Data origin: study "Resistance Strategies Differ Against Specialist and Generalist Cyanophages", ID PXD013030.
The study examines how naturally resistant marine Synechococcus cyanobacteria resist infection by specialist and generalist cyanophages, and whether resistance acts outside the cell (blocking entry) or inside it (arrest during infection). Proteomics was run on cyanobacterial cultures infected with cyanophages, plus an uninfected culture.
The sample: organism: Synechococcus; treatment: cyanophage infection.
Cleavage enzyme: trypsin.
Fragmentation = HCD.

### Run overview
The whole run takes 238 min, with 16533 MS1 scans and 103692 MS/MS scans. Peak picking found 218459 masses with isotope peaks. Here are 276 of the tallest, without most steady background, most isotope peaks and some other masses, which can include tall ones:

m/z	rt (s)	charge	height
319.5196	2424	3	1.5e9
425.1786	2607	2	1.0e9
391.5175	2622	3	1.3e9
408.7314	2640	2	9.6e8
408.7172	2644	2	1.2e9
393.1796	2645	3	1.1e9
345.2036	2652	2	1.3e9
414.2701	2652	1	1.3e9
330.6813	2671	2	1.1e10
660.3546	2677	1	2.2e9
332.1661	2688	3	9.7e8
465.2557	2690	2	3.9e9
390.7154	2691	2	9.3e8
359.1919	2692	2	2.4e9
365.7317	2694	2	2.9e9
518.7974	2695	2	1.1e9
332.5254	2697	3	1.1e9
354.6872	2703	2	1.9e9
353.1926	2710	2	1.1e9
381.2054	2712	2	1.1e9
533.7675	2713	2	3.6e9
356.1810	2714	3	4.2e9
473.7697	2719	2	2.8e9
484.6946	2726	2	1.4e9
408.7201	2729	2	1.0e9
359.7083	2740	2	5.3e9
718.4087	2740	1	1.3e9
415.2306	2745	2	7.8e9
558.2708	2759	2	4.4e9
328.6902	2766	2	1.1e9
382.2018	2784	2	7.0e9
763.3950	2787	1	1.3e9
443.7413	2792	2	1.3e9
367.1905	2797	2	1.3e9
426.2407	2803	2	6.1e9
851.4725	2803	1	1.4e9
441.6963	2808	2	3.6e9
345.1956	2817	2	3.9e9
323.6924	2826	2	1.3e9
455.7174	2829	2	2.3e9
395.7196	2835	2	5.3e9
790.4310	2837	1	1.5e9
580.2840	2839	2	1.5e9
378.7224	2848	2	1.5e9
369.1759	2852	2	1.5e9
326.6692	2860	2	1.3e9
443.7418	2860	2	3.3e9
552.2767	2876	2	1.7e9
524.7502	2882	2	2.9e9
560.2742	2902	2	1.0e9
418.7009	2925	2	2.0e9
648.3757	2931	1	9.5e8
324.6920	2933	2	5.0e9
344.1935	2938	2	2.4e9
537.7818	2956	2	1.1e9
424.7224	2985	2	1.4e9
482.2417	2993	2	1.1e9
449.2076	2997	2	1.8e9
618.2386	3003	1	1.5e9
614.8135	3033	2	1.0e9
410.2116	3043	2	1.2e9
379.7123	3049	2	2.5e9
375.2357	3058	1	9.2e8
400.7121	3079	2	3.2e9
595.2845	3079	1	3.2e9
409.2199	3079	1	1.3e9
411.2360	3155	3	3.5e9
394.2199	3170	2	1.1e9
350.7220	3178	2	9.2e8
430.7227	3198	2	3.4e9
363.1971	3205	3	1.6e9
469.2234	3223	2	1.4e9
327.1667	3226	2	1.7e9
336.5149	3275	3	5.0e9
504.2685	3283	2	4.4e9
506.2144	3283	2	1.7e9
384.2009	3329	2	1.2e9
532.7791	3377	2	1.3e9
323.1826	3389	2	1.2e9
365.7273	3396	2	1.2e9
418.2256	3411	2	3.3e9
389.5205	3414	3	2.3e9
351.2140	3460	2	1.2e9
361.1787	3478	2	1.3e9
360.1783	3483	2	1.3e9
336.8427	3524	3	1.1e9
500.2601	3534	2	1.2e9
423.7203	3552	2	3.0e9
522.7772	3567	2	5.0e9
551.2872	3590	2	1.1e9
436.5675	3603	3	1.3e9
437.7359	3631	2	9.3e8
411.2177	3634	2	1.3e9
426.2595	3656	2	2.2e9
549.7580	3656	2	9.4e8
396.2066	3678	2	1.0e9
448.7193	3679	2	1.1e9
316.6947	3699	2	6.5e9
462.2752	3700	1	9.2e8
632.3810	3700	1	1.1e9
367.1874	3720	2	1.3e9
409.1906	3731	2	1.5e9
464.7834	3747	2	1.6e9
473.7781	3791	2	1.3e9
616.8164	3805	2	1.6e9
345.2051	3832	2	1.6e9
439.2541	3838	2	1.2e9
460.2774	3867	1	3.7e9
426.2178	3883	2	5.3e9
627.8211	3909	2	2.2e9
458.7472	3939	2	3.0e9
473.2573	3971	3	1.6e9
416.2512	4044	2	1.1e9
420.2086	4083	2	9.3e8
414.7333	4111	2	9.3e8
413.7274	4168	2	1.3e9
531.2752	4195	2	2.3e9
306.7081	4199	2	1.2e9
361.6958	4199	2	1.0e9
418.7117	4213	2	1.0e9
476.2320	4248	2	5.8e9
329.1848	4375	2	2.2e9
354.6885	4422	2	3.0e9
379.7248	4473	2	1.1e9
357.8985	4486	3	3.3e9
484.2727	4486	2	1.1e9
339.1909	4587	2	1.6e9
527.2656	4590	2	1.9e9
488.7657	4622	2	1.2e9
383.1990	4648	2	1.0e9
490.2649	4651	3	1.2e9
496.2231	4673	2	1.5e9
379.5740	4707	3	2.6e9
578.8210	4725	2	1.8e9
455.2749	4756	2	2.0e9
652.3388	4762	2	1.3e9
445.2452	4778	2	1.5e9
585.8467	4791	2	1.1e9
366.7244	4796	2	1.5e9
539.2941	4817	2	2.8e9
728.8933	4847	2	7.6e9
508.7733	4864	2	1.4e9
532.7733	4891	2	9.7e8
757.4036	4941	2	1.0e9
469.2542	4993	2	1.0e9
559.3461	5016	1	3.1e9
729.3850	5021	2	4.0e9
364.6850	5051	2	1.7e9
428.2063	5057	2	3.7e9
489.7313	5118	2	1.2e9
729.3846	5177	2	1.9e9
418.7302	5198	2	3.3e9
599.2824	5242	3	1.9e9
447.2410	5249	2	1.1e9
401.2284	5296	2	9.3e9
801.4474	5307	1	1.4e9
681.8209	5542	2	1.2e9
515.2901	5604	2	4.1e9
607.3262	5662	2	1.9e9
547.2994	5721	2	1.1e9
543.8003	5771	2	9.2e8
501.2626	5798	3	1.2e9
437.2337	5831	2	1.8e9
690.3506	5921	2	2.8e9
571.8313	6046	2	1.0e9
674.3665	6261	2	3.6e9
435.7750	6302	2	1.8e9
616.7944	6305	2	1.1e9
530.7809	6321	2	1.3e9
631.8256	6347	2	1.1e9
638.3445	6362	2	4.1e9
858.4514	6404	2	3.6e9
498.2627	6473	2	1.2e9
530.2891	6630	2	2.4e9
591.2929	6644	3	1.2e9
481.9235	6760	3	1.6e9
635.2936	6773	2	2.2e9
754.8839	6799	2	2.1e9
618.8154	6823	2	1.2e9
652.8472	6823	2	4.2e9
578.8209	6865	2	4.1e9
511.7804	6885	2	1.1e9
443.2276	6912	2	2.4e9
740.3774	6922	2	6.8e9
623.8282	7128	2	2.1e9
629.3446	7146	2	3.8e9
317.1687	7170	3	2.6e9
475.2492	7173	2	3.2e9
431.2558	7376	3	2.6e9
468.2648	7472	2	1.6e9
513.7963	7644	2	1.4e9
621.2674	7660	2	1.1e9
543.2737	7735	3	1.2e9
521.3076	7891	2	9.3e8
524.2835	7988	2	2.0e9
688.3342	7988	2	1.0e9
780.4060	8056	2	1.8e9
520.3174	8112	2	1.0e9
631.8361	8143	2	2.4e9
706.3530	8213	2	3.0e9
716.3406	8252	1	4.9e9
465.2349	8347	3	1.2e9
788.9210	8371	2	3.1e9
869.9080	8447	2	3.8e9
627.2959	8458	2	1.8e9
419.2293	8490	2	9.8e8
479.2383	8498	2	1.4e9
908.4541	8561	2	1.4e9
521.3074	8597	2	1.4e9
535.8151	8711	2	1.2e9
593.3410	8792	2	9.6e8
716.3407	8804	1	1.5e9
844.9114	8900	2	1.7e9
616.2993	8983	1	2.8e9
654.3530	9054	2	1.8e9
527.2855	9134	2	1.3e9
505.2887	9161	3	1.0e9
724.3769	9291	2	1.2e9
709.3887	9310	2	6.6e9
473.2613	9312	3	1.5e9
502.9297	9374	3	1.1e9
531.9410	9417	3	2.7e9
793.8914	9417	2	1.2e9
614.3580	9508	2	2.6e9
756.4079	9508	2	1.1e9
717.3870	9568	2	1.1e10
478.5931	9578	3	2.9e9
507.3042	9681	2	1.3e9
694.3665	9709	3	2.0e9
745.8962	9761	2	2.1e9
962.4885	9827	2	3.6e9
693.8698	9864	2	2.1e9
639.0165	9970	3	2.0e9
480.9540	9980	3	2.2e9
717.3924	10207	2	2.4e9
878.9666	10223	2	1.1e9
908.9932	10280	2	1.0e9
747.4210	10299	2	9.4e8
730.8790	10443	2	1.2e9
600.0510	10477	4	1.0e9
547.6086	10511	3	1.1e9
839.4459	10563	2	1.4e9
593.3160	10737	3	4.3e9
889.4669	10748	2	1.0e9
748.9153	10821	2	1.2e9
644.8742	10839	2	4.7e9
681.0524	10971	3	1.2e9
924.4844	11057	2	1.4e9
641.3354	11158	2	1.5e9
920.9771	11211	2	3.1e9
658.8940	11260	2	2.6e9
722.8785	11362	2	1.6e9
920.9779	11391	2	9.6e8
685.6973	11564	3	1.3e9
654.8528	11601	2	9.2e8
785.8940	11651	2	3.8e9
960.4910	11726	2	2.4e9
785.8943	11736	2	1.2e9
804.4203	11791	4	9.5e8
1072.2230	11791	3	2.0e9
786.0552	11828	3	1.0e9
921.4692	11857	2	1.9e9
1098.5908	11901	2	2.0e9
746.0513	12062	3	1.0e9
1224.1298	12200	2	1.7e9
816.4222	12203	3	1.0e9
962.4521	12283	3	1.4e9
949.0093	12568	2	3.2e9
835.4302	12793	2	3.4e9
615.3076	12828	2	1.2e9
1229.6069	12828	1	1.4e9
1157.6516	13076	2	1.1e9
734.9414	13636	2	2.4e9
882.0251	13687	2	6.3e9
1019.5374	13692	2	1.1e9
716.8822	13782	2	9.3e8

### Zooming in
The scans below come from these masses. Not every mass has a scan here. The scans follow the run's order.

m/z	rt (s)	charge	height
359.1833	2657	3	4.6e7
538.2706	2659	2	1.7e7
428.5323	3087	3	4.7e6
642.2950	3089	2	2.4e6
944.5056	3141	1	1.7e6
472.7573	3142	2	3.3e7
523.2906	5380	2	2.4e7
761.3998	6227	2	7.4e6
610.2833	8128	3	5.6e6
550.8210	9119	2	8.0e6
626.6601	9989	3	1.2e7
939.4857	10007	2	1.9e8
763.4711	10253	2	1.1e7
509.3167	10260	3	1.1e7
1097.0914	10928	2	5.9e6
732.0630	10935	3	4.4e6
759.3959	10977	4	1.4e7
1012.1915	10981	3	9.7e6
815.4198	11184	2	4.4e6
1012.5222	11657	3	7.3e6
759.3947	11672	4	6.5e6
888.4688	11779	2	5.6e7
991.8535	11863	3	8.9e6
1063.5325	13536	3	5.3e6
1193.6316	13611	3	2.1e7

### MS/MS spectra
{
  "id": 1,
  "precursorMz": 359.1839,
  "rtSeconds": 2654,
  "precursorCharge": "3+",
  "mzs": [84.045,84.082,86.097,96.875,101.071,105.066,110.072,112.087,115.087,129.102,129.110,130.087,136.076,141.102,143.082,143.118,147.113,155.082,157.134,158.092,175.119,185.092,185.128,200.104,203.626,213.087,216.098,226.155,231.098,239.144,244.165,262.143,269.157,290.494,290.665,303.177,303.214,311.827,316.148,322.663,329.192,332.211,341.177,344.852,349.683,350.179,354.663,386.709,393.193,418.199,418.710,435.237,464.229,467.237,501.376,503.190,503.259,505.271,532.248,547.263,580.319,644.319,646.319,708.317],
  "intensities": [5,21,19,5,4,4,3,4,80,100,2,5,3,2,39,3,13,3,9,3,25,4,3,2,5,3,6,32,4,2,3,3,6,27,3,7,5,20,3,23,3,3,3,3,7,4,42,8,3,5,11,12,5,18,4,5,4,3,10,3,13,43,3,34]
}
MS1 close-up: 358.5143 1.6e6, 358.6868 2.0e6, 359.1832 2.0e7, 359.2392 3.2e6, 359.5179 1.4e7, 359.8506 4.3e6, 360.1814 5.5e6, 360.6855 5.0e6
Assigned peaks:
175.119 → y1+
393.193 → y3+
464.229 → y4+
708.317 → y6+
354.663 → y6++
418.710 → y7++
467.237 → y8++
311.827 → y8+++
143.082 → b2+
158.092 → y1-NH3+
329.192 → y3-CH4SO+
547.263 → y5-CH4SO+
644.319 → y6-CH4SO+
322.663 → y6-CH4SO++
386.709 → y7-CH4SO++
435.237 → y8-CH4SO++
115.087 → a2+
84.082 → immonium K-NH3
112.087 → immonium R-NH3
Likeliest peptide: AAPKPM(ox)AAM(ox)R 0.99

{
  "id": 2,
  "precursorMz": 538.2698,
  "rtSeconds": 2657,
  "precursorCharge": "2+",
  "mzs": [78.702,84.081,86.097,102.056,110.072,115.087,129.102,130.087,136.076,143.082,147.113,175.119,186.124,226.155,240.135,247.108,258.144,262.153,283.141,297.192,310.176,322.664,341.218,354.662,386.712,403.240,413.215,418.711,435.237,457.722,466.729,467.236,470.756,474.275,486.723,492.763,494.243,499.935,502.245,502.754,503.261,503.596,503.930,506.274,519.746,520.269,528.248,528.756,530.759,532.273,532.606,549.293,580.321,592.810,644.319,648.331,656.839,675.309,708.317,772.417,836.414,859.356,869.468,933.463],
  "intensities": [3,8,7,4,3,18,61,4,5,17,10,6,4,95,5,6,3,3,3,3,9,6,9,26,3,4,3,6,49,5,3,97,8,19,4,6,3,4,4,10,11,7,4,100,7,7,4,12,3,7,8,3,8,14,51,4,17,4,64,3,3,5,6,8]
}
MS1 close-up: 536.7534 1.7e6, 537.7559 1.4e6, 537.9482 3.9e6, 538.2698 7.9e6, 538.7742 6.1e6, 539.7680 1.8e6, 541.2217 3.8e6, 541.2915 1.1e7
Same neutral mass as scan 1, at another charge and at about the same time. Recurring here: that scan's b2+, y1+, y6+, y6++, y7++ and y8++.
Assigned peaks:
175.119 → y1+
708.317 → y6+
354.662 → y6++
836.414 → y7+
418.711 → y7++
933.463 → y8+
467.236 → y8++
502.754 → y9++
143.082 → b2+
240.135 → b3+
644.319 → y6-CH4SO+
322.664 → y6-CH4SO++
772.417 → y7-CH4SO+
386.712 → y7-CH4SO++
869.468 → y8-CH4SO+
435.237 → y8-CH4SO++
470.756 → y9-CH4SO++
494.243 → y9-NH3++
115.087 → a2+
506.274 → parent-CH4SO++
297.192 → int APK
84.081 → immonium K-NH3
503.261 → y9++ M+1
Likeliest peptide: AAPKPM(ox)AAM(ox)R 0.85

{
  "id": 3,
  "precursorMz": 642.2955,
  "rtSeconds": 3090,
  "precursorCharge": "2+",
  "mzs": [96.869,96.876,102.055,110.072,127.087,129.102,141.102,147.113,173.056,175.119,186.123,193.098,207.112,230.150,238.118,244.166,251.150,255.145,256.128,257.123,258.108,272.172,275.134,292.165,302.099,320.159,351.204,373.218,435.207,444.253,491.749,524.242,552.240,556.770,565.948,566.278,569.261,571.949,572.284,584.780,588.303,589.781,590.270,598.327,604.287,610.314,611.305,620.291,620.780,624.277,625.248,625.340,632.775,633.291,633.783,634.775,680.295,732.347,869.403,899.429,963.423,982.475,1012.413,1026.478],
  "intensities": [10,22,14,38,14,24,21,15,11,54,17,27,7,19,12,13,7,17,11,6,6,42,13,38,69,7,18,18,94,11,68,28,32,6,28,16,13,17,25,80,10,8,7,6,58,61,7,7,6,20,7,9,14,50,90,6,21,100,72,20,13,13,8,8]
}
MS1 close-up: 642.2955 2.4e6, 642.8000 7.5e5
Assigned peaks:
175.119 → y1+
272.172 → y2+
373.218 → y3+
444.253 → y4+
604.287 → y5+
732.347 → y6+
869.403 → y7+
435.207 → y7++
982.475 → y8+
491.749 → y8++
584.780 → y10++
173.056 → b2+
302.099 → b3+
552.240 → b5+
680.295 → b6+
1012.413 → b9+
255.145 → y2-NH3+
633.291 → parent-H2O++
633.783 → parent-NH3++
251.150 → int LH
102.055 → immonium E
110.072 → immonium H
Likeliest peptide: DGELHQC(cam)ATPR 0.99

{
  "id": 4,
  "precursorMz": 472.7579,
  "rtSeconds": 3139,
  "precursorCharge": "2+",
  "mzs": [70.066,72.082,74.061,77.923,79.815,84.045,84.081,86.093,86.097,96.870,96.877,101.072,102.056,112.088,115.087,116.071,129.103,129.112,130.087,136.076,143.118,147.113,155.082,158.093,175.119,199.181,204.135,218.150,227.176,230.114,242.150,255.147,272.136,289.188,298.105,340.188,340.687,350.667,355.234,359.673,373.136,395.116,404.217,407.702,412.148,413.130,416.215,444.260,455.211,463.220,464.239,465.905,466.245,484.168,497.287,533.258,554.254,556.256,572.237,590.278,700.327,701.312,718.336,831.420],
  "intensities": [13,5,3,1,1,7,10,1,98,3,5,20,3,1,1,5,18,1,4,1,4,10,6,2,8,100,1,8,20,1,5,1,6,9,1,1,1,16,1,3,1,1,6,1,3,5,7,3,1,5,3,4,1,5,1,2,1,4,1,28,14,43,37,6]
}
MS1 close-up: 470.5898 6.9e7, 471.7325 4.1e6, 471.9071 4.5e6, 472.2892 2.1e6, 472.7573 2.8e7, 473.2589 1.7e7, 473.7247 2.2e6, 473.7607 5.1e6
Assigned peaks:
147.113 → y1+
218.150 → y2+
289.188 → y3+
404.217 → y4+
533.258 → y5+
590.278 → y6+
718.336 → y7+
359.673 → y7++
831.420 → y8+
416.215 → y8++
227.176 → b2+
355.234 → b3+
129.103 → y1-H2O+
130.087 → y1-NH3+
700.327 → y7-H2O+
701.312 → y7-NH3+
350.667 → y7-H2O++
407.702 → y8-NH3++
199.181 → a2+
464.239 → parent-NH3++
242.150 → int IQ
373.136 → int GEDA
84.045 → immonium E-H2O
84.081 → immonium K-NH3
86.097 → immonium L/I
101.072 → immonium Q
102.056 → immonium E
Likeliest peptide: LIQGEDAAK 0.99

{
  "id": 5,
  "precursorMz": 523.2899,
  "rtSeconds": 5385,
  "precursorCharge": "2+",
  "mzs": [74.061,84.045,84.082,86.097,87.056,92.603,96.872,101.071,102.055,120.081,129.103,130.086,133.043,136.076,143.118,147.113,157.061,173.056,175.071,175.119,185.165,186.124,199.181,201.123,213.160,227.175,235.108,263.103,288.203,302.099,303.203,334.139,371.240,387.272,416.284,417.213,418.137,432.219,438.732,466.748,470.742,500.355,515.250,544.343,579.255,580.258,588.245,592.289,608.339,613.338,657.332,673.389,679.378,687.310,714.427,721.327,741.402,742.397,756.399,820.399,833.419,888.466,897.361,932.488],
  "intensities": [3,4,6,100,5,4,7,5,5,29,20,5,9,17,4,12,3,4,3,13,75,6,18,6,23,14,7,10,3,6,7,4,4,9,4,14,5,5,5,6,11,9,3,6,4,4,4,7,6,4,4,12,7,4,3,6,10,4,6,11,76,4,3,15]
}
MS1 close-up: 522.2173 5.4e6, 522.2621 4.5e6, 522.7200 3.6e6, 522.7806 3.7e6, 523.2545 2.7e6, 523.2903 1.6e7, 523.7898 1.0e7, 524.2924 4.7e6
Assigned peaks:
175.119 → y1+
371.240 → y3+
613.338 → y5+
741.402 → y7+
888.466 → y8+
432.219 → b5+
129.103 → a2+
84.045 → immonium Q-NH3
87.056 → immonium N
101.071 → immonium Q
120.081 → immonium F
Likeliest peptide: GVFGANQPVR with an M+1 precursor 0.40

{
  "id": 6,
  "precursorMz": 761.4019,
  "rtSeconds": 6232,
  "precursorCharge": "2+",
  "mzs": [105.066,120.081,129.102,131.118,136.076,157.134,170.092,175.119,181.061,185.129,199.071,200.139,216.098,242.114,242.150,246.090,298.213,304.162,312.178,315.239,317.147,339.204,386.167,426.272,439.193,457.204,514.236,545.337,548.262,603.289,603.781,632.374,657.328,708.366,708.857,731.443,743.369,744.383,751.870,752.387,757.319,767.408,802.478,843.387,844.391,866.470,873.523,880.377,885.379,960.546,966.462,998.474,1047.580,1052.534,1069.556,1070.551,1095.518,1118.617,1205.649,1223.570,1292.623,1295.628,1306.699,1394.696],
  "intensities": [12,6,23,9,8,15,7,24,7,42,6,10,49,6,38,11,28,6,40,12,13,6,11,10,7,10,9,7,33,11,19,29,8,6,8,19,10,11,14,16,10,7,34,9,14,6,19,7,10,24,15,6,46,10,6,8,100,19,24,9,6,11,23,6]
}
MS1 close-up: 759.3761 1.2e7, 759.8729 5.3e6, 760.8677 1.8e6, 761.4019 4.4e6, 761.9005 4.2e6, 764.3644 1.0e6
Assigned peaks:
175.119 → y1+
312.178 → y2+
514.236 → y4+
757.319 → y6+
885.379 → y7+
998.474 → y8+
1095.518 → y9+
548.262 → y9++
1223.570 → y10+
185.129 → b2+
298.213 → b3+
426.272 → b4+
603.289 → y10-H2O++
603.781 → y10-NH3++
157.134 → a2+
752.387 → parent-NH3++
339.204 → int LQP
Likeliest peptide: ALLQPLQQDSDHR with an M+1 precursor 0.99

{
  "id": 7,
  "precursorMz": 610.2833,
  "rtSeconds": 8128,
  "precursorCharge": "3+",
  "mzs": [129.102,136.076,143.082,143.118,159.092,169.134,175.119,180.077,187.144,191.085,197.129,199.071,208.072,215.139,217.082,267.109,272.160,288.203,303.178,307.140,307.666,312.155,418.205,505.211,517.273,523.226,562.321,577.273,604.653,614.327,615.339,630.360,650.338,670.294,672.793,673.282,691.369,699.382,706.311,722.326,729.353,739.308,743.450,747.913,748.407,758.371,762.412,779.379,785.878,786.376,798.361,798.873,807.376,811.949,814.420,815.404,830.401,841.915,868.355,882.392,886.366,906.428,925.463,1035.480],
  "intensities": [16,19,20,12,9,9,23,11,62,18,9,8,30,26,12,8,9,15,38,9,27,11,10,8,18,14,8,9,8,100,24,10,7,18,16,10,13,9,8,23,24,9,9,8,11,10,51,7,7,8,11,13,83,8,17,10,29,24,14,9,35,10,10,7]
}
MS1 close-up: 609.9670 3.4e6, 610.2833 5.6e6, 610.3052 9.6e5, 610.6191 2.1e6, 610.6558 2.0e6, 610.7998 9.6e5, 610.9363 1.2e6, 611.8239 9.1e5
Assigned peaks:
175.119 → y1+
303.178 → y2+
418.205 → y3+
517.273 → y4+
614.327 → y5+
307.666 → y5++
729.353 → y6+
830.401 → y7+
267.109 → b2+
523.226 → b5+
670.294 → b6+
886.366 → b8+
505.211 → b5-H2O+
868.355 → b8-H2O+
312.155 → int DPV
Likeliest peptide: EHANAFSELTDPVDQR 0.90

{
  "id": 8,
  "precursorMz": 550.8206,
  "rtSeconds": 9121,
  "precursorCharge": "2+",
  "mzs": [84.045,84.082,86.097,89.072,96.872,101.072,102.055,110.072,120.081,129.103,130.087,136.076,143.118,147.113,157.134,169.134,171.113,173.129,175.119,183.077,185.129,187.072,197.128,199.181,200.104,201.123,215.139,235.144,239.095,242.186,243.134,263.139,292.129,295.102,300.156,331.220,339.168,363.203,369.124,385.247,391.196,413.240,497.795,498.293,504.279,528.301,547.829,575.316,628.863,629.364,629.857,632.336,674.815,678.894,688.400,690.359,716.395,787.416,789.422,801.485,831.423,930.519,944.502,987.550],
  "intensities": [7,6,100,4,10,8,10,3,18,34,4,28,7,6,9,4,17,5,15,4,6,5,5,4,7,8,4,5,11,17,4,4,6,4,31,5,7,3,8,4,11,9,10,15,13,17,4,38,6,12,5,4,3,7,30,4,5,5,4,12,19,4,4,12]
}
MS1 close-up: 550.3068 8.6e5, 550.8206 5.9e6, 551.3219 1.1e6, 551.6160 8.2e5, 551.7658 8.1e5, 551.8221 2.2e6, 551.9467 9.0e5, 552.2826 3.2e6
Assigned peaks:
175.119 → y1+
391.196 → y3+
504.279 → y4+
575.316 → y5+
688.400 → y6+
801.485 → y7+
930.519 → y8+
987.550 → y9+
171.113 → b2+
300.156 → b3+
413.240 → b4+
143.118 → a2+
385.247 → a4+
157.134 → int LA-CO
173.129 → int LS-CO
185.129 → int LA
187.072 → int GE
201.123 → int LS
215.139 → int EL-CO
243.134 → int EL
84.045 → immonium E-H2O
86.097 → immonium L/I
102.055 → immonium E
Likeliest peptide: LGELLALSER 0.99

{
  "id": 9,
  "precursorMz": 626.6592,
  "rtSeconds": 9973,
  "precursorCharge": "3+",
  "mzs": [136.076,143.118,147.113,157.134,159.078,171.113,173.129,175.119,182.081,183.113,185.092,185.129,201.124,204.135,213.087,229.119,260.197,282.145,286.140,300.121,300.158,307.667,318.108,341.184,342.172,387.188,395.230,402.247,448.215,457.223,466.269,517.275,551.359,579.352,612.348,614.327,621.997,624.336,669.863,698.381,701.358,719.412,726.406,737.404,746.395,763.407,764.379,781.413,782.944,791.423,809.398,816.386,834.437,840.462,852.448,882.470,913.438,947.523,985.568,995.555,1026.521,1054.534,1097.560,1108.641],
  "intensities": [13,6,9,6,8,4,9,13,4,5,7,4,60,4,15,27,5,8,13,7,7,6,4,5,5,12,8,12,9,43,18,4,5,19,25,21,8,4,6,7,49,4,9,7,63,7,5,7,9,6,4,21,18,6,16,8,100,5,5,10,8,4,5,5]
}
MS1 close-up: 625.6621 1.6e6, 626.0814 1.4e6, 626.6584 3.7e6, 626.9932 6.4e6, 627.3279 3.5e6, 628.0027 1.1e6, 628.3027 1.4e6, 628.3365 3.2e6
Assigned peaks:
175.119 → y1+
402.247 → y3+
517.275 → y4+
614.327 → y5+
307.667 → y5++
701.358 → y6+
816.386 → y7+
913.438 → y8+
457.223 → y8++
1026.521 → y9+
1097.560 → y10+
746.395 → y14++
229.119 → b2+
286.140 → b3+
387.188 → b4+
781.413 → b8+
852.448 → b9+
448.215 → y8-H2O++
763.407 → b8-H2O+
834.437 → b9-H2O+
947.523 → b10-H2O+
201.124 → a2+
143.118 → int LG-CO
157.134 → int LA-CO
159.078 → int GT
171.113 → int LG
185.092 → int PS
185.129 → int LA
213.087 → int PD
282.145 → int PPS
300.121 → int PDS
395.230 → int PPSL
466.269 → int PPSLA
579.352 → int PPSLAL
Likeliest peptide: DLGTPPSLALPDSPDQVR 0.99

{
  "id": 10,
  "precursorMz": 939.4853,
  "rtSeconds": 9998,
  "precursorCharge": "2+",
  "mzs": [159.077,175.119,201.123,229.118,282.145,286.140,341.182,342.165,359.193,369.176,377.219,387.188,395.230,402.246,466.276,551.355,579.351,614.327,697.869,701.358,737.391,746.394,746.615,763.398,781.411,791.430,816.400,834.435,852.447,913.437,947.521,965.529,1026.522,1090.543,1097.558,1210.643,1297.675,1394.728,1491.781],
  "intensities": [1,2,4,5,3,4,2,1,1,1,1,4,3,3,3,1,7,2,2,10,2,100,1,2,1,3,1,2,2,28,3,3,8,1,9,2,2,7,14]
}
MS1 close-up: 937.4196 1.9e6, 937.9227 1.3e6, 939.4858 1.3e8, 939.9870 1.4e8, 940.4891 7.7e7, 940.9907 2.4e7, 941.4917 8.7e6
The same neutral mass as scan 9, in a different charge state and at about the same time. The peaks in common include that scan's y1+, y3+, y5+, y6+, y8+, y9+, y10+ and y14++.
Assigned peaks:
175.119 → y1+
402.246 → y3+
614.327 → y5+
701.358 → y6+
913.437 → y8+
1026.522 → y9+
1097.558 → y10+
1210.643 → y11+
1297.675 → y12+
1394.728 → y13+
697.869 → y13++
1491.781 → y14+
746.394 → y14++
229.118 → b2+
286.140 → b3+
387.188 → b4+
781.411 → b8+
852.447 → b9+
965.529 → b10+
737.391 → y14-H2O++
369.176 → b4-H2O+
763.398 → b8-H2O+
834.435 → b9-H2O+
947.521 → b10-H2O+
201.123 → a2+
359.193 → a4+
159.077 → int GT
282.145 → int PPS
395.230 → int PPSL
579.351 → int PPSLAL
Likeliest peptide: DLGTPPSLALPDSPDQVR 0.99

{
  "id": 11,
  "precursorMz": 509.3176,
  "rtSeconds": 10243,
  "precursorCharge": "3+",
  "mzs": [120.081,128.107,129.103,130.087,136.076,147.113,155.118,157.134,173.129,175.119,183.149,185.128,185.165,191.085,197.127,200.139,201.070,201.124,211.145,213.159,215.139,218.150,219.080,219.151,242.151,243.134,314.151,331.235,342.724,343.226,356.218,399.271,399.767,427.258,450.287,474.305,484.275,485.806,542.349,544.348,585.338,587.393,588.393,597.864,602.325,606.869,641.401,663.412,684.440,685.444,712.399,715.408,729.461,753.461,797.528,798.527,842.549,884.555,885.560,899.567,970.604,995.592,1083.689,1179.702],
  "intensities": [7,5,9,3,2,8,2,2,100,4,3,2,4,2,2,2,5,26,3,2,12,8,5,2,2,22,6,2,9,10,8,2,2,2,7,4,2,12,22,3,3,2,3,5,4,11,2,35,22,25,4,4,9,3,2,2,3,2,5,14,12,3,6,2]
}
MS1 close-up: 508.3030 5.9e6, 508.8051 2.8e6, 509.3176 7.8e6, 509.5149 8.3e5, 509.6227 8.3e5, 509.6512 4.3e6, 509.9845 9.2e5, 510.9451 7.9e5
Assigned peaks:
147.113 → y1+
218.150 → y2+
331.235 → y3+
544.348 → y5+
729.461 → y6+
842.549 → y7+
899.567 → y8+
450.287 → y8++
970.604 → y9+
485.806 → y9++
1083.689 → y10+
542.349 → y10++
606.869 → y11++
663.412 → y12++
201.124 → b2+
129.103 → y1-H2O+
130.087 → y1-NH3+
200.139 → y2-H2O+
597.864 → y11-H2O++
173.129 → a2+
157.134 → int LA-CO
185.128 → int LA
185.165 → int VL-CO
213.159 → int VL
215.139 → int LE-CO
242.151 → int LAG
243.134 → int LE
356.218 → int LEL
427.258 → int LELA
219.151 → y2+ M+1
Likeliest peptide: TVLELAGIK(cam)NVLAK 0.90

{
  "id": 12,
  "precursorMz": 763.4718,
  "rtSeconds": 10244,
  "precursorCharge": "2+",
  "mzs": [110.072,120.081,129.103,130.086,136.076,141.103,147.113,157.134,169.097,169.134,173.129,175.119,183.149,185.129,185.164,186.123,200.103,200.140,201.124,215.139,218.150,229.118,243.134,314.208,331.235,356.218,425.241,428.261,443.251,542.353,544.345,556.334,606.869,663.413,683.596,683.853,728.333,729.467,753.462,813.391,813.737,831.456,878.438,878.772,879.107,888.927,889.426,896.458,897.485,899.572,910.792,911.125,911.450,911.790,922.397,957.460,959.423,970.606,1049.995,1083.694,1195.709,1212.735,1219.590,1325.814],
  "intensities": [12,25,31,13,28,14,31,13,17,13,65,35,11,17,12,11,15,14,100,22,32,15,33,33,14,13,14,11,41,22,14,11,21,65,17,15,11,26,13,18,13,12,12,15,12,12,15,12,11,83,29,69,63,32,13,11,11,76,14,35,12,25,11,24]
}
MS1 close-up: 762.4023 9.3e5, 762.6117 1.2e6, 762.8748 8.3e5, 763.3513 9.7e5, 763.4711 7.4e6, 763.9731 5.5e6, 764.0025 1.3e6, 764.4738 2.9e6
Same neutral mass as scan 11, at another charge and at about the same time. The peaks in common include that scan's y5+, y6+, y8+, y9+, y10+, y10++, y11++ and y12++.
Assigned peaks:
147.113 → y1+
218.150 → y2+
331.235 → y3+
544.345 → y5+
729.467 → y6+
899.572 → y8+
970.606 → y9+
1083.694 → y10+
542.353 → y10++
1212.735 → y11+
606.869 → y11++
1325.814 → y12+
663.413 → y12++
201.124 → b2+
314.208 → b3+
443.251 → b4+
556.334 → b5+
1195.709 → b11+
129.103 → y1-H2O+
130.086 → y1-NH3+
200.140 → y2-H2O+
425.241 → b4-H2O+
173.129 → a2+
157.134 → int LA-CO
185.129 → int LA
215.139 → int LE-CO
243.134 → int LE
356.218 → int LEL
Likeliest peptide: TVLELAGIK(cam)NVLAK 0.90

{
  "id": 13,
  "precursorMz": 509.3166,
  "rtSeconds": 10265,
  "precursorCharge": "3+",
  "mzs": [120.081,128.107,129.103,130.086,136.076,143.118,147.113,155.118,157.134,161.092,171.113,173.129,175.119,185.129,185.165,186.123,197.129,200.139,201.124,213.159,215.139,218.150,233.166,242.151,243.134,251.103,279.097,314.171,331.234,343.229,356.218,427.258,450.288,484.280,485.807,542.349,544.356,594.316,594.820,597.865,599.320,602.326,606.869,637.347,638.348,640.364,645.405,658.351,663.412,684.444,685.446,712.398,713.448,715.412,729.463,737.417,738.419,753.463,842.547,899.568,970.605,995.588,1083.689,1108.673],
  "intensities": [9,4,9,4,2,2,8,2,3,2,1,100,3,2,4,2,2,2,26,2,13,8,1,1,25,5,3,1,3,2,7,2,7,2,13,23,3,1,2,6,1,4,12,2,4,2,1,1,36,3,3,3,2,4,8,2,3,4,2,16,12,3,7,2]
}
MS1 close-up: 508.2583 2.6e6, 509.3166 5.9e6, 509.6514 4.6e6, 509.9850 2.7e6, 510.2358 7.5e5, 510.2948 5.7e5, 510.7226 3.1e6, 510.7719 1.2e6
Same neutral mass as scan 12, at another charge and at about the same time. Shared peaks include that scan's y3+, y6+, y8+, y9+, y10+, y10++, y11++ and y12++.
Assigned peaks:
147.113 → y1+
218.150 → y2+
331.234 → y3+
729.463 → y6+
842.547 → y7+
899.568 → y8+
450.288 → y8++
970.605 → y9+
485.807 → y9++
1083.689 → y10+
542.349 → y10++
606.869 → y11++
663.412 → y12++
201.124 → b2+
129.103 → y1-H2O+
130.086 → y1-NH3+
200.139 → y2-H2O+
597.865 → y11-H2O++
173.129 → a2+
143.118 → int GI-CO
157.134 → int LA-CO
171.113 → int GI
185.129 → int LA
185.165 → int VL-CO
213.159 → int VL
215.139 → int LE-CO
242.151 → int LAG
243.134 → int LE
314.171 → int ELA
356.218 → int LEL
427.258 → int LELA
Likeliest peptide: TVLELAGIK(cam)NVLAK 0.75

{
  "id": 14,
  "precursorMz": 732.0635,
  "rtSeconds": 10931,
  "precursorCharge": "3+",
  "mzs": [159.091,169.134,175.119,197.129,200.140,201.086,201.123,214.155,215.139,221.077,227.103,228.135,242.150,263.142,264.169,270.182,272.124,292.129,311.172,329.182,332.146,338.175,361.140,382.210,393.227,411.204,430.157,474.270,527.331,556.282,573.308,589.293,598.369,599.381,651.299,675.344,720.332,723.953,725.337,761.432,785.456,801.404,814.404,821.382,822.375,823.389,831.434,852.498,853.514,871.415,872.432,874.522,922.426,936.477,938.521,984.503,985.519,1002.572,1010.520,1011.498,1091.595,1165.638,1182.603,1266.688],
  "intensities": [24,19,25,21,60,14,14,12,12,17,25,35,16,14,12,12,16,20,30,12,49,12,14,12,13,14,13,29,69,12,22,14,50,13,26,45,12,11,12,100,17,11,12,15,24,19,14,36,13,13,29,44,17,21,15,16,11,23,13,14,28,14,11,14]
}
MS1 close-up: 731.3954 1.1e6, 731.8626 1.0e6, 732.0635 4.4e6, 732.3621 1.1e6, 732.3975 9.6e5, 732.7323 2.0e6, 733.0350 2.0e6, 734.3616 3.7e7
Assigned peaks:
175.119 → y1+
527.331 → y5+
264.169 → y5++
598.369 → y6+
761.432 → y7+
874.522 → y8+
1002.572 → y9+
1165.638 → y10+
1266.688 → y11+
228.135 → b2+
329.182 → b3+
814.404 → b8+
311.172 → b3-H2O+
382.210 → b4-H2O+
1010.520 → b10-H2O+
200.140 → a2+
Likeliest peptide: NITAGTQQLTYQLYAPALAR with an M+1 precursor 0.99

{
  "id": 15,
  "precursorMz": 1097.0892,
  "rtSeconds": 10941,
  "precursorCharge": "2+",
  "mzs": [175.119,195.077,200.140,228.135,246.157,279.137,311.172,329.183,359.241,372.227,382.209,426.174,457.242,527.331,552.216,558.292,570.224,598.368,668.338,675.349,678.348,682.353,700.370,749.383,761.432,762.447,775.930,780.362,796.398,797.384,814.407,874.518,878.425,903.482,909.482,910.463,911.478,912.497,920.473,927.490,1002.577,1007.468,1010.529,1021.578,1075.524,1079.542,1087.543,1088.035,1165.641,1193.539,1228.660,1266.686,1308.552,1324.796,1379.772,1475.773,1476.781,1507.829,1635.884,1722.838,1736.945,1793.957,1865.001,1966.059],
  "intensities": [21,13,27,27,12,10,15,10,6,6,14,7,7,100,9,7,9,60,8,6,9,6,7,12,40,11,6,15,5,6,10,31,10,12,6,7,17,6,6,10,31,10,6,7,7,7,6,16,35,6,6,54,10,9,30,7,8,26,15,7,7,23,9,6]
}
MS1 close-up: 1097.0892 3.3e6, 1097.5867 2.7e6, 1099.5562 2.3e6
Assigned peaks:
175.119 → y1+
246.157 → y2+
359.241 → y3+
527.331 → y5+
598.368 → y6+
761.432 → y7+
874.518 → y8+
1002.577 → y9+
1165.641 → y10+
1266.686 → y11+
1379.772 → y12+
1507.829 → y13+
1635.884 → y14+
1736.945 → y15+
1793.957 → y16+
1865.001 → y17+
1966.059 → y18+
228.135 → b2+
329.183 → b3+
457.242 → b5+
558.292 → b6+
814.407 → b8+
927.490 → b9+
311.172 → b3-H2O+
382.209 → b4-H2O+
668.338 → b7-H2O+
796.398 → b8-H2O+
797.384 → b8-NH3+
909.482 → b9-H2O+
910.463 → b9-NH3+
1010.529 → b10-H2O+
200.140 → a2+
Likeliest peptide: NITAGTQQLTYQLYAPALAR 0.99

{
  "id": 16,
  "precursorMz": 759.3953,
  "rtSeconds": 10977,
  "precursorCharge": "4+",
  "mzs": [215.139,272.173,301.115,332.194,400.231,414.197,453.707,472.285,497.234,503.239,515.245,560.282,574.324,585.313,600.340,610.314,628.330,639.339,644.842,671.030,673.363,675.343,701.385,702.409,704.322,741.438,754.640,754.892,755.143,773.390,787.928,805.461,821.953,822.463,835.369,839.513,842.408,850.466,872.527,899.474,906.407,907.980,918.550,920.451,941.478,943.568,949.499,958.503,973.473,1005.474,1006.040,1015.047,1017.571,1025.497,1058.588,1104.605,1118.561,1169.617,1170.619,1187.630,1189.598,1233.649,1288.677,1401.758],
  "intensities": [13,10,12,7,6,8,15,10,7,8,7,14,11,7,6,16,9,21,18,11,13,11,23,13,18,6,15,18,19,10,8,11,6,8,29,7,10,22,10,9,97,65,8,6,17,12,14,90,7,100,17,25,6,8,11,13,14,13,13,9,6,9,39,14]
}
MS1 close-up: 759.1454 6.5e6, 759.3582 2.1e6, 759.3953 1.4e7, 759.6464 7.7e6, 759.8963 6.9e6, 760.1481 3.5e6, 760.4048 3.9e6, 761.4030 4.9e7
Assigned peaks:
332.194 → y3+
574.324 → y5+
702.409 → y6+
872.527 → y8+
943.568 → y9+
472.285 → y9++
1058.588 → y10+
1187.630 → y11+
1288.677 → y12+
644.842 → y12++
1401.758 → y13+
701.385 → y13++
821.953 → y15++
850.466 → y16++
907.980 → y17++
958.503 → y18++
639.339 → y18+++
1015.047 → y19++
704.322 → b6+
835.369 → b7+
906.407 → b8+
453.707 → b8++
1005.474 → b9+
503.239 → b9++
1118.561 → b10+
610.314 → b11++
1169.617 → y11-H2O+
585.313 → y11-H2O++
899.474 → y17-NH3++
949.499 → y18-H2O++
1006.040 → y19-H2O++
842.408 → b8-CH4SO+
941.478 → b9-CH4SO+
754.640 → parent-H2O++++
754.892 → parent-NH3++++
215.139 → int LT
301.115 → int N(deam)GQ
414.197 → int N(deam)GQL
755.143 → parent-NH3++++ M+1
1170.619 → y11-H2O+ M+1
Likeliest peptide: KAM(ox)LEDMAVLTN(deam)GQLITEDAGLKLENAK with an M+1 precursor 0.90

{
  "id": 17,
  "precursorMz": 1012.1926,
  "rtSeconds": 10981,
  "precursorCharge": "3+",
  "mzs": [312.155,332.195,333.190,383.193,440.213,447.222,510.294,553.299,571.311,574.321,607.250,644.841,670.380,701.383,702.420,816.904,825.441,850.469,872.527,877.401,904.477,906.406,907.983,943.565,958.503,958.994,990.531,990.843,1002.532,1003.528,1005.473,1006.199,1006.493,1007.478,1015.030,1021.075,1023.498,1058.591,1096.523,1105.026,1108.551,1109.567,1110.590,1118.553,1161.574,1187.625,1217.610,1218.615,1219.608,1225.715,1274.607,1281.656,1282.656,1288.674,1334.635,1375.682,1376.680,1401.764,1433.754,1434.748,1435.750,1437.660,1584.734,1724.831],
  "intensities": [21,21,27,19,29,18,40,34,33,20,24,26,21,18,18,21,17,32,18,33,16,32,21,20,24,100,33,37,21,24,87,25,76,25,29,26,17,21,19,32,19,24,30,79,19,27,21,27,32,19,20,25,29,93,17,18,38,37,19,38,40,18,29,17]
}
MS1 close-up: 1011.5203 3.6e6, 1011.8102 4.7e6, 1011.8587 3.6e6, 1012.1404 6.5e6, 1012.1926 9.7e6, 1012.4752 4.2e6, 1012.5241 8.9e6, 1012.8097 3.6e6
Assigned peaks:
332.195 → y3+
574.321 → y5+
702.420 → y6+
872.527 → y8+
943.565 → y9+
1058.591 → y10+
1187.625 → y11+
1288.674 → y12+
644.841 → y12++
1401.764 → y13+
701.383 → y13++
850.469 → y16++
907.983 → y17++
958.503 → y18++
1015.030 → y19++
906.406 → b8+
1005.473 → b9+
1118.553 → b10+
1219.608 → b11+
1334.635 → b12+
816.904 → b15++
Likeliest peptide: KAM(ox)LEDMAVLTN(deam)GQLITEDAGLKLENAK with an M+1 precursor 0.90

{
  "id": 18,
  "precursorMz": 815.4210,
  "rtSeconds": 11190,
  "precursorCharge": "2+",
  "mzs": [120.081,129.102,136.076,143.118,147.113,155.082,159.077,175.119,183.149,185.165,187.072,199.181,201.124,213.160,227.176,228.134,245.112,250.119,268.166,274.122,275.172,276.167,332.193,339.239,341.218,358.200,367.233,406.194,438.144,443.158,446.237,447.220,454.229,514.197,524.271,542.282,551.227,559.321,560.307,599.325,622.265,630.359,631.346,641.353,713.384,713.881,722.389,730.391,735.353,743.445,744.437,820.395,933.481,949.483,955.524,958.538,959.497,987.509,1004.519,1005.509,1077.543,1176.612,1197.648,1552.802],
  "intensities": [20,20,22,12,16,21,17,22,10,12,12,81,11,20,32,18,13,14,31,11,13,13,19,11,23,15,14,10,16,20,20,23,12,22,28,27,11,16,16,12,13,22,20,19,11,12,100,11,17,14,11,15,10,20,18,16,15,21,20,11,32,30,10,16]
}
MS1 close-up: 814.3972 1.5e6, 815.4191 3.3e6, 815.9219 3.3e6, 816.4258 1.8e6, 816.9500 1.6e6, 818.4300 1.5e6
Assigned peaks:
147.113 → y1+
406.194 → y4+
622.265 → y6+
735.353 → y7+
949.483 → y9+
1077.543 → y10+
1176.612 → y11+
722.389 → y14++
187.072 → b2+
454.229 → b5+
129.102 → y1-H2O+
245.112 → y2-NH3+
713.384 → y14-H2O++
713.881 → y14-NH3++
159.077 → a2+
268.166 → int PGL
341.218 → int LVQ
367.233 → int PGLV
Likeliest peptide: GEPGLVQTILSESGDK 0.99

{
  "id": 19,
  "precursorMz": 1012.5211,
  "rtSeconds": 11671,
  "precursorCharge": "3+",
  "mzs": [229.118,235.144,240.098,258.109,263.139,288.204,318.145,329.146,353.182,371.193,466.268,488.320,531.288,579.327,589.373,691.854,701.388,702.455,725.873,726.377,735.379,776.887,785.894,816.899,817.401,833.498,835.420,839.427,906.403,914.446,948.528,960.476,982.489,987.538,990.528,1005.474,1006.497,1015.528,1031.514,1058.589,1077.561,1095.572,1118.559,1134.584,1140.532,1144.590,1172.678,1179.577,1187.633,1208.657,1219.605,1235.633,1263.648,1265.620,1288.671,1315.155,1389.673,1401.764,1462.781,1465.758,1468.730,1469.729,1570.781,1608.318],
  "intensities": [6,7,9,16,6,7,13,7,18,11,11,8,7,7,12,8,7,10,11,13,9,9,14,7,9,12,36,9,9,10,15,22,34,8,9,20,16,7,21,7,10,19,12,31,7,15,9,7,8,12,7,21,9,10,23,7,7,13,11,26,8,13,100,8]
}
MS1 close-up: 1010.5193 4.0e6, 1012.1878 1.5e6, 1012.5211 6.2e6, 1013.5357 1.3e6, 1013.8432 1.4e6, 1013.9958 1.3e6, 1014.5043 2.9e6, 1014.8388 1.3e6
Assigned peaks:
1058.589 → y10+
1187.633 → y11+
1288.671 → y12+
1401.764 → y13+
701.388 → y13++
906.403 → b8+
1005.474 → b9+
1118.559 → b10+
1219.605 → b11+
816.899 → b15++
990.528 → parent-CH4SO+++
817.401 → b15++ M+1
Likeliest peptide: KAM(ox)LEDMAVLTN(deam)GQLITEDAGLKLENAK with an M+2 precursor 0.85 or KAM(ox)LEDMAVLTNGQ(deam)LITEDAGLKLENAK with an M+2 precursor 0.05

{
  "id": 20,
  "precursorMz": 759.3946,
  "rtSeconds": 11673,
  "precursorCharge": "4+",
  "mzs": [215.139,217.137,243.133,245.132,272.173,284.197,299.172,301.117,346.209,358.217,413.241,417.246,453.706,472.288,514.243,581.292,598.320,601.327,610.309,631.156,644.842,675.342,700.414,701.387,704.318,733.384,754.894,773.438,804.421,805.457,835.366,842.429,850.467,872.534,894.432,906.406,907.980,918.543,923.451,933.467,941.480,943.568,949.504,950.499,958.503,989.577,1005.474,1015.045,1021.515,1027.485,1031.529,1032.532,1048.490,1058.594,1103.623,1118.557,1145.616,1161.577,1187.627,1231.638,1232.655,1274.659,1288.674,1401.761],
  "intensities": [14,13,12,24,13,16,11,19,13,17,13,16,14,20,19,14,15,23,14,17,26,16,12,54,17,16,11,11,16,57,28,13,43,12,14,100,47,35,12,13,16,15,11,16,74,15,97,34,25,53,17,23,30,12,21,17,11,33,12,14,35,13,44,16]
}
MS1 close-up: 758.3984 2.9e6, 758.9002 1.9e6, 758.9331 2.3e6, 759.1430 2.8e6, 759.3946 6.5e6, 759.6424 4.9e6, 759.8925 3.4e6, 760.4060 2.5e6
Assigned peaks:
872.534 → y8+
943.568 → y9+
472.288 → y9++
1058.594 → y10+
1187.627 → y11+
1288.674 → y12+
644.842 → y12++
1401.761 → y13+
701.387 → y13++
850.467 → y16++
907.980 → y17++
958.503 → y18++
1015.045 → y19++
835.366 → b7+
906.406 → b8+
453.706 → b8++
1005.474 → b9+
1118.557 → b10+
610.309 → b11++
949.504 → y18-H2O++
941.480 → b9-CH4SO+
754.894 → parent-NH3++++
215.139 → int LT
243.133 → int LE
284.197 → int AVL
299.172 → int GQL
301.117 → int N(deam)GQ
Likeliest peptide: KAM(ox)LEDMAVLTN(deam)GQLITEDAGLKLENAK with an M+1 precursor 0.90

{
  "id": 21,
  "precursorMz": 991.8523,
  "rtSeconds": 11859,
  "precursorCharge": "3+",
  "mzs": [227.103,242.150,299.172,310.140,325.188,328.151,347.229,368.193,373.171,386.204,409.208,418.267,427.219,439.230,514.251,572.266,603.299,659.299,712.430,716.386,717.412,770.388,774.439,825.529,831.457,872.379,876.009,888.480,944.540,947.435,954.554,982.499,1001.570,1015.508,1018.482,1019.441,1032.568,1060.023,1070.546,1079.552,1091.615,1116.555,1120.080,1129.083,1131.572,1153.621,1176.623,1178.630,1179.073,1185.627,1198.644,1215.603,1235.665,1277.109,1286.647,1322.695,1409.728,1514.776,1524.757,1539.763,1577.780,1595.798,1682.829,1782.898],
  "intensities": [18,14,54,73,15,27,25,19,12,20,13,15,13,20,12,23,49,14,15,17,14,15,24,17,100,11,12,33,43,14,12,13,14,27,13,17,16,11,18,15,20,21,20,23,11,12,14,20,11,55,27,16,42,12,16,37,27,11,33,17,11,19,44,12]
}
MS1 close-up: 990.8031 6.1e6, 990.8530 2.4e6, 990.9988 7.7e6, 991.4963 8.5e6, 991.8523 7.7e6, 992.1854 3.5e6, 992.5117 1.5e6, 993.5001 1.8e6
Assigned peaks:
603.299 → y6+
716.386 → y7+
712.430 → b6+
954.554 → b8+
1079.552 → b19++
1129.083 → b20++
1185.627 → b21++
1070.546 → b19-H2O++
1120.080 → b20-H2O++
1176.623 → b21-H2O++
Likeliest peptide: ILEKEVIEGDDLKQM(ox)LEASVLPETVSA with an M+1 precursor 0.60

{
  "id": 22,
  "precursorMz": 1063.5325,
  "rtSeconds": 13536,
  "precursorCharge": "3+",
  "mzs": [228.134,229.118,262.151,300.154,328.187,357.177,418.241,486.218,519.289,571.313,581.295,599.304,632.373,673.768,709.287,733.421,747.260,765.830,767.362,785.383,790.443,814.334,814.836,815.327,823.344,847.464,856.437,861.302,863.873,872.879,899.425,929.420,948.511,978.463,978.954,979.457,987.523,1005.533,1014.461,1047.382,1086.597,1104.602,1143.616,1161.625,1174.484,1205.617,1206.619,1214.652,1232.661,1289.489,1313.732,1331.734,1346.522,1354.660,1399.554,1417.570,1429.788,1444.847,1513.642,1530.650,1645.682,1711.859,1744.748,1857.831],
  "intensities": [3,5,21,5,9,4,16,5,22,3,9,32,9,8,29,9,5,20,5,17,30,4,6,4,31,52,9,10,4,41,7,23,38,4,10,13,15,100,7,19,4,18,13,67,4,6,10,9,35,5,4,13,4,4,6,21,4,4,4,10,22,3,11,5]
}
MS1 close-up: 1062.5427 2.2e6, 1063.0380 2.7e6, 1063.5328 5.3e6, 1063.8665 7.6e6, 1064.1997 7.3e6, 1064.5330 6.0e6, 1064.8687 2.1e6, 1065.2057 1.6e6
Assigned peaks:
262.151 → y2+
418.241 → y4+
519.289 → y5+
632.373 → y6+
733.421 → y7+
790.443 → y8+
847.464 → y9+
948.511 → y10+
1005.533 → y11+
1104.602 → y12+
1161.625 → y13+
1232.661 → y14+
1331.734 → y15+
357.177 → b4+
486.218 → b5+
599.304 → b6+
785.383 → b7+
899.425 → b8+
1014.461 → b9+
1174.484 → b10+
1346.522 → b12+
1417.570 → b13+
1530.650 → b14+
1645.682 → b15+
1744.748 → b16+
1857.831 → b17+
987.523 → y11-H2O+
1086.597 → y12-H2O+
1143.616 → y13-H2O+
1214.652 → y14-H2O+
581.295 → b6-H2O+
1399.554 → b13-H2O+
228.134 → int VAG
229.118 → int ID
300.154 → int AID
328.187 → int IDV
Likeliest peptide: TTGPEIWNDC(cam)DGAIDVLVAGVGTGGTITGVSR 0.90

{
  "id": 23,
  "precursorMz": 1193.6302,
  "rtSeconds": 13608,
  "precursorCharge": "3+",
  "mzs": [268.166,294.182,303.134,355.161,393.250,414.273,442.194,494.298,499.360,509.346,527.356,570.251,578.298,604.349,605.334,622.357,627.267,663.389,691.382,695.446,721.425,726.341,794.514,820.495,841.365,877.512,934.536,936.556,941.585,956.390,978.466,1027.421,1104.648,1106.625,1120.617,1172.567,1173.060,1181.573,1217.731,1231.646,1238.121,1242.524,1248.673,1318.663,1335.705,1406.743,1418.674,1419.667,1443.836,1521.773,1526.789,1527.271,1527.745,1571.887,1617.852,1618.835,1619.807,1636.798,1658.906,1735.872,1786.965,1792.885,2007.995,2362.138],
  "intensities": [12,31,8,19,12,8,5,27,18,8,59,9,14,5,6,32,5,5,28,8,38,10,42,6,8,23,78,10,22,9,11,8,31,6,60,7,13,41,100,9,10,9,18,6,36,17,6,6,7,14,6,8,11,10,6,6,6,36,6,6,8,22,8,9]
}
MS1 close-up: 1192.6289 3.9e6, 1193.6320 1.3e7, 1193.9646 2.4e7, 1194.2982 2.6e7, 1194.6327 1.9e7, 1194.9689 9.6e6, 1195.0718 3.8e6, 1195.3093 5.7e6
Assigned peaks:
294.182 → y2+
393.250 → y3+
494.298 → y4+
622.357 → y5+
721.425 → y6+
820.495 → y7+
877.512 → y8+
934.536 → y9+
1120.617 → y10+
1248.673 → y11+
1335.705 → y12+
1406.743 → y13+
1521.773 → y14+
1636.798 → y15+
1735.872 → y16+
1792.885 → y17+
2007.995 → y19+
2362.138 → y22+
1181.573 → y22++
1238.121 → y23++
414.273 → b4+
527.356 → b5+
695.446 → b7+
794.514 → b8+
941.585 → b9+
1104.648 → b10+
1217.731 → b11+
1443.836 → b13+
1571.887 → b14+
1658.906 → b15+
1786.965 → b16+
604.349 → y5-H2O+
605.334 → y5-NH3+
1231.646 → y11-NH3+
1172.567 → y22-H2O++
1173.060 → y22-NH3++
509.346 → b5-H2O+
499.360 → a5+
268.166 → int PAV
355.161 → int PEQ
442.194 → int PEQS
570.251 → int PEQSQ
578.298 → int PAVFY
691.382 → int PAVFYL
Likeliest peptide: KVSVIPAVFYLPEQSQGVDDASQWGGVVQTVFK 0.99

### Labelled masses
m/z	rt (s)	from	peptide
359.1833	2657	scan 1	AAPKPM(ox)AAM(ox)R
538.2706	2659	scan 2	AAPKPM(ox)AAM(ox)R
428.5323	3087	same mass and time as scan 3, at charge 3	DGELHQC(cam)ATPR
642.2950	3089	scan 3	DGELHQC(cam)ATPR
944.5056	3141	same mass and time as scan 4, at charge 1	LIQGEDAAK
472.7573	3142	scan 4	LIQGEDAAK
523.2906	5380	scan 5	GVFGANQPVR with an M+1 precursor (only a guess)
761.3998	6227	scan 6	ALLQPLQQDSDHR with an M+1 precursor
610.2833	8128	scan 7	EHANAFSELTDPVDQR
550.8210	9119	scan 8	LGELLALSER
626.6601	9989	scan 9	DLGTPPSLALPDSPDQVR
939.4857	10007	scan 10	DLGTPPSLALPDSPDQVR
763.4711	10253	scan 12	TVLELAGIK(cam)NVLAK
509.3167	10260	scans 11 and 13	TVLELAGIK(cam)NVLAK
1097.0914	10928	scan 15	NITAGTQQLTYQLYAPALAR
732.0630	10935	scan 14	NITAGTQQLTYQLYAPALAR with an M+1 precursor
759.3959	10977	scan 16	KAM(ox)LEDMAVLTN(deam)GQLITEDAGLKLENAK with an M+1 precursor
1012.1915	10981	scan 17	KAM(ox)LEDMAVLTN(deam)GQLITEDAGLKLENAK with an M+1 precursor
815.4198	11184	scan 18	GEPGLVQTILSESGDK
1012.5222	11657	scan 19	KAM(ox)LEDMAVLTN(deam)GQLITEDAGLKLENAK with an M+2 precursor
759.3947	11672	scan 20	KAM(ox)LEDMAVLTN(deam)GQLITEDAGLKLENAK with an M+1 precursor
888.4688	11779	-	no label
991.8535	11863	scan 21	ILEKEVIEGDDLKQM(ox)LEASVLPETVSA with an M+1 precursor (uncertain)
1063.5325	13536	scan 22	TTGPEIWNDC(cam)DGAIDVLVAGVGTGGTITGVSR
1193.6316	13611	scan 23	KVSVIPAVFYLPEQSQGVDDASQWGGVVQTVFK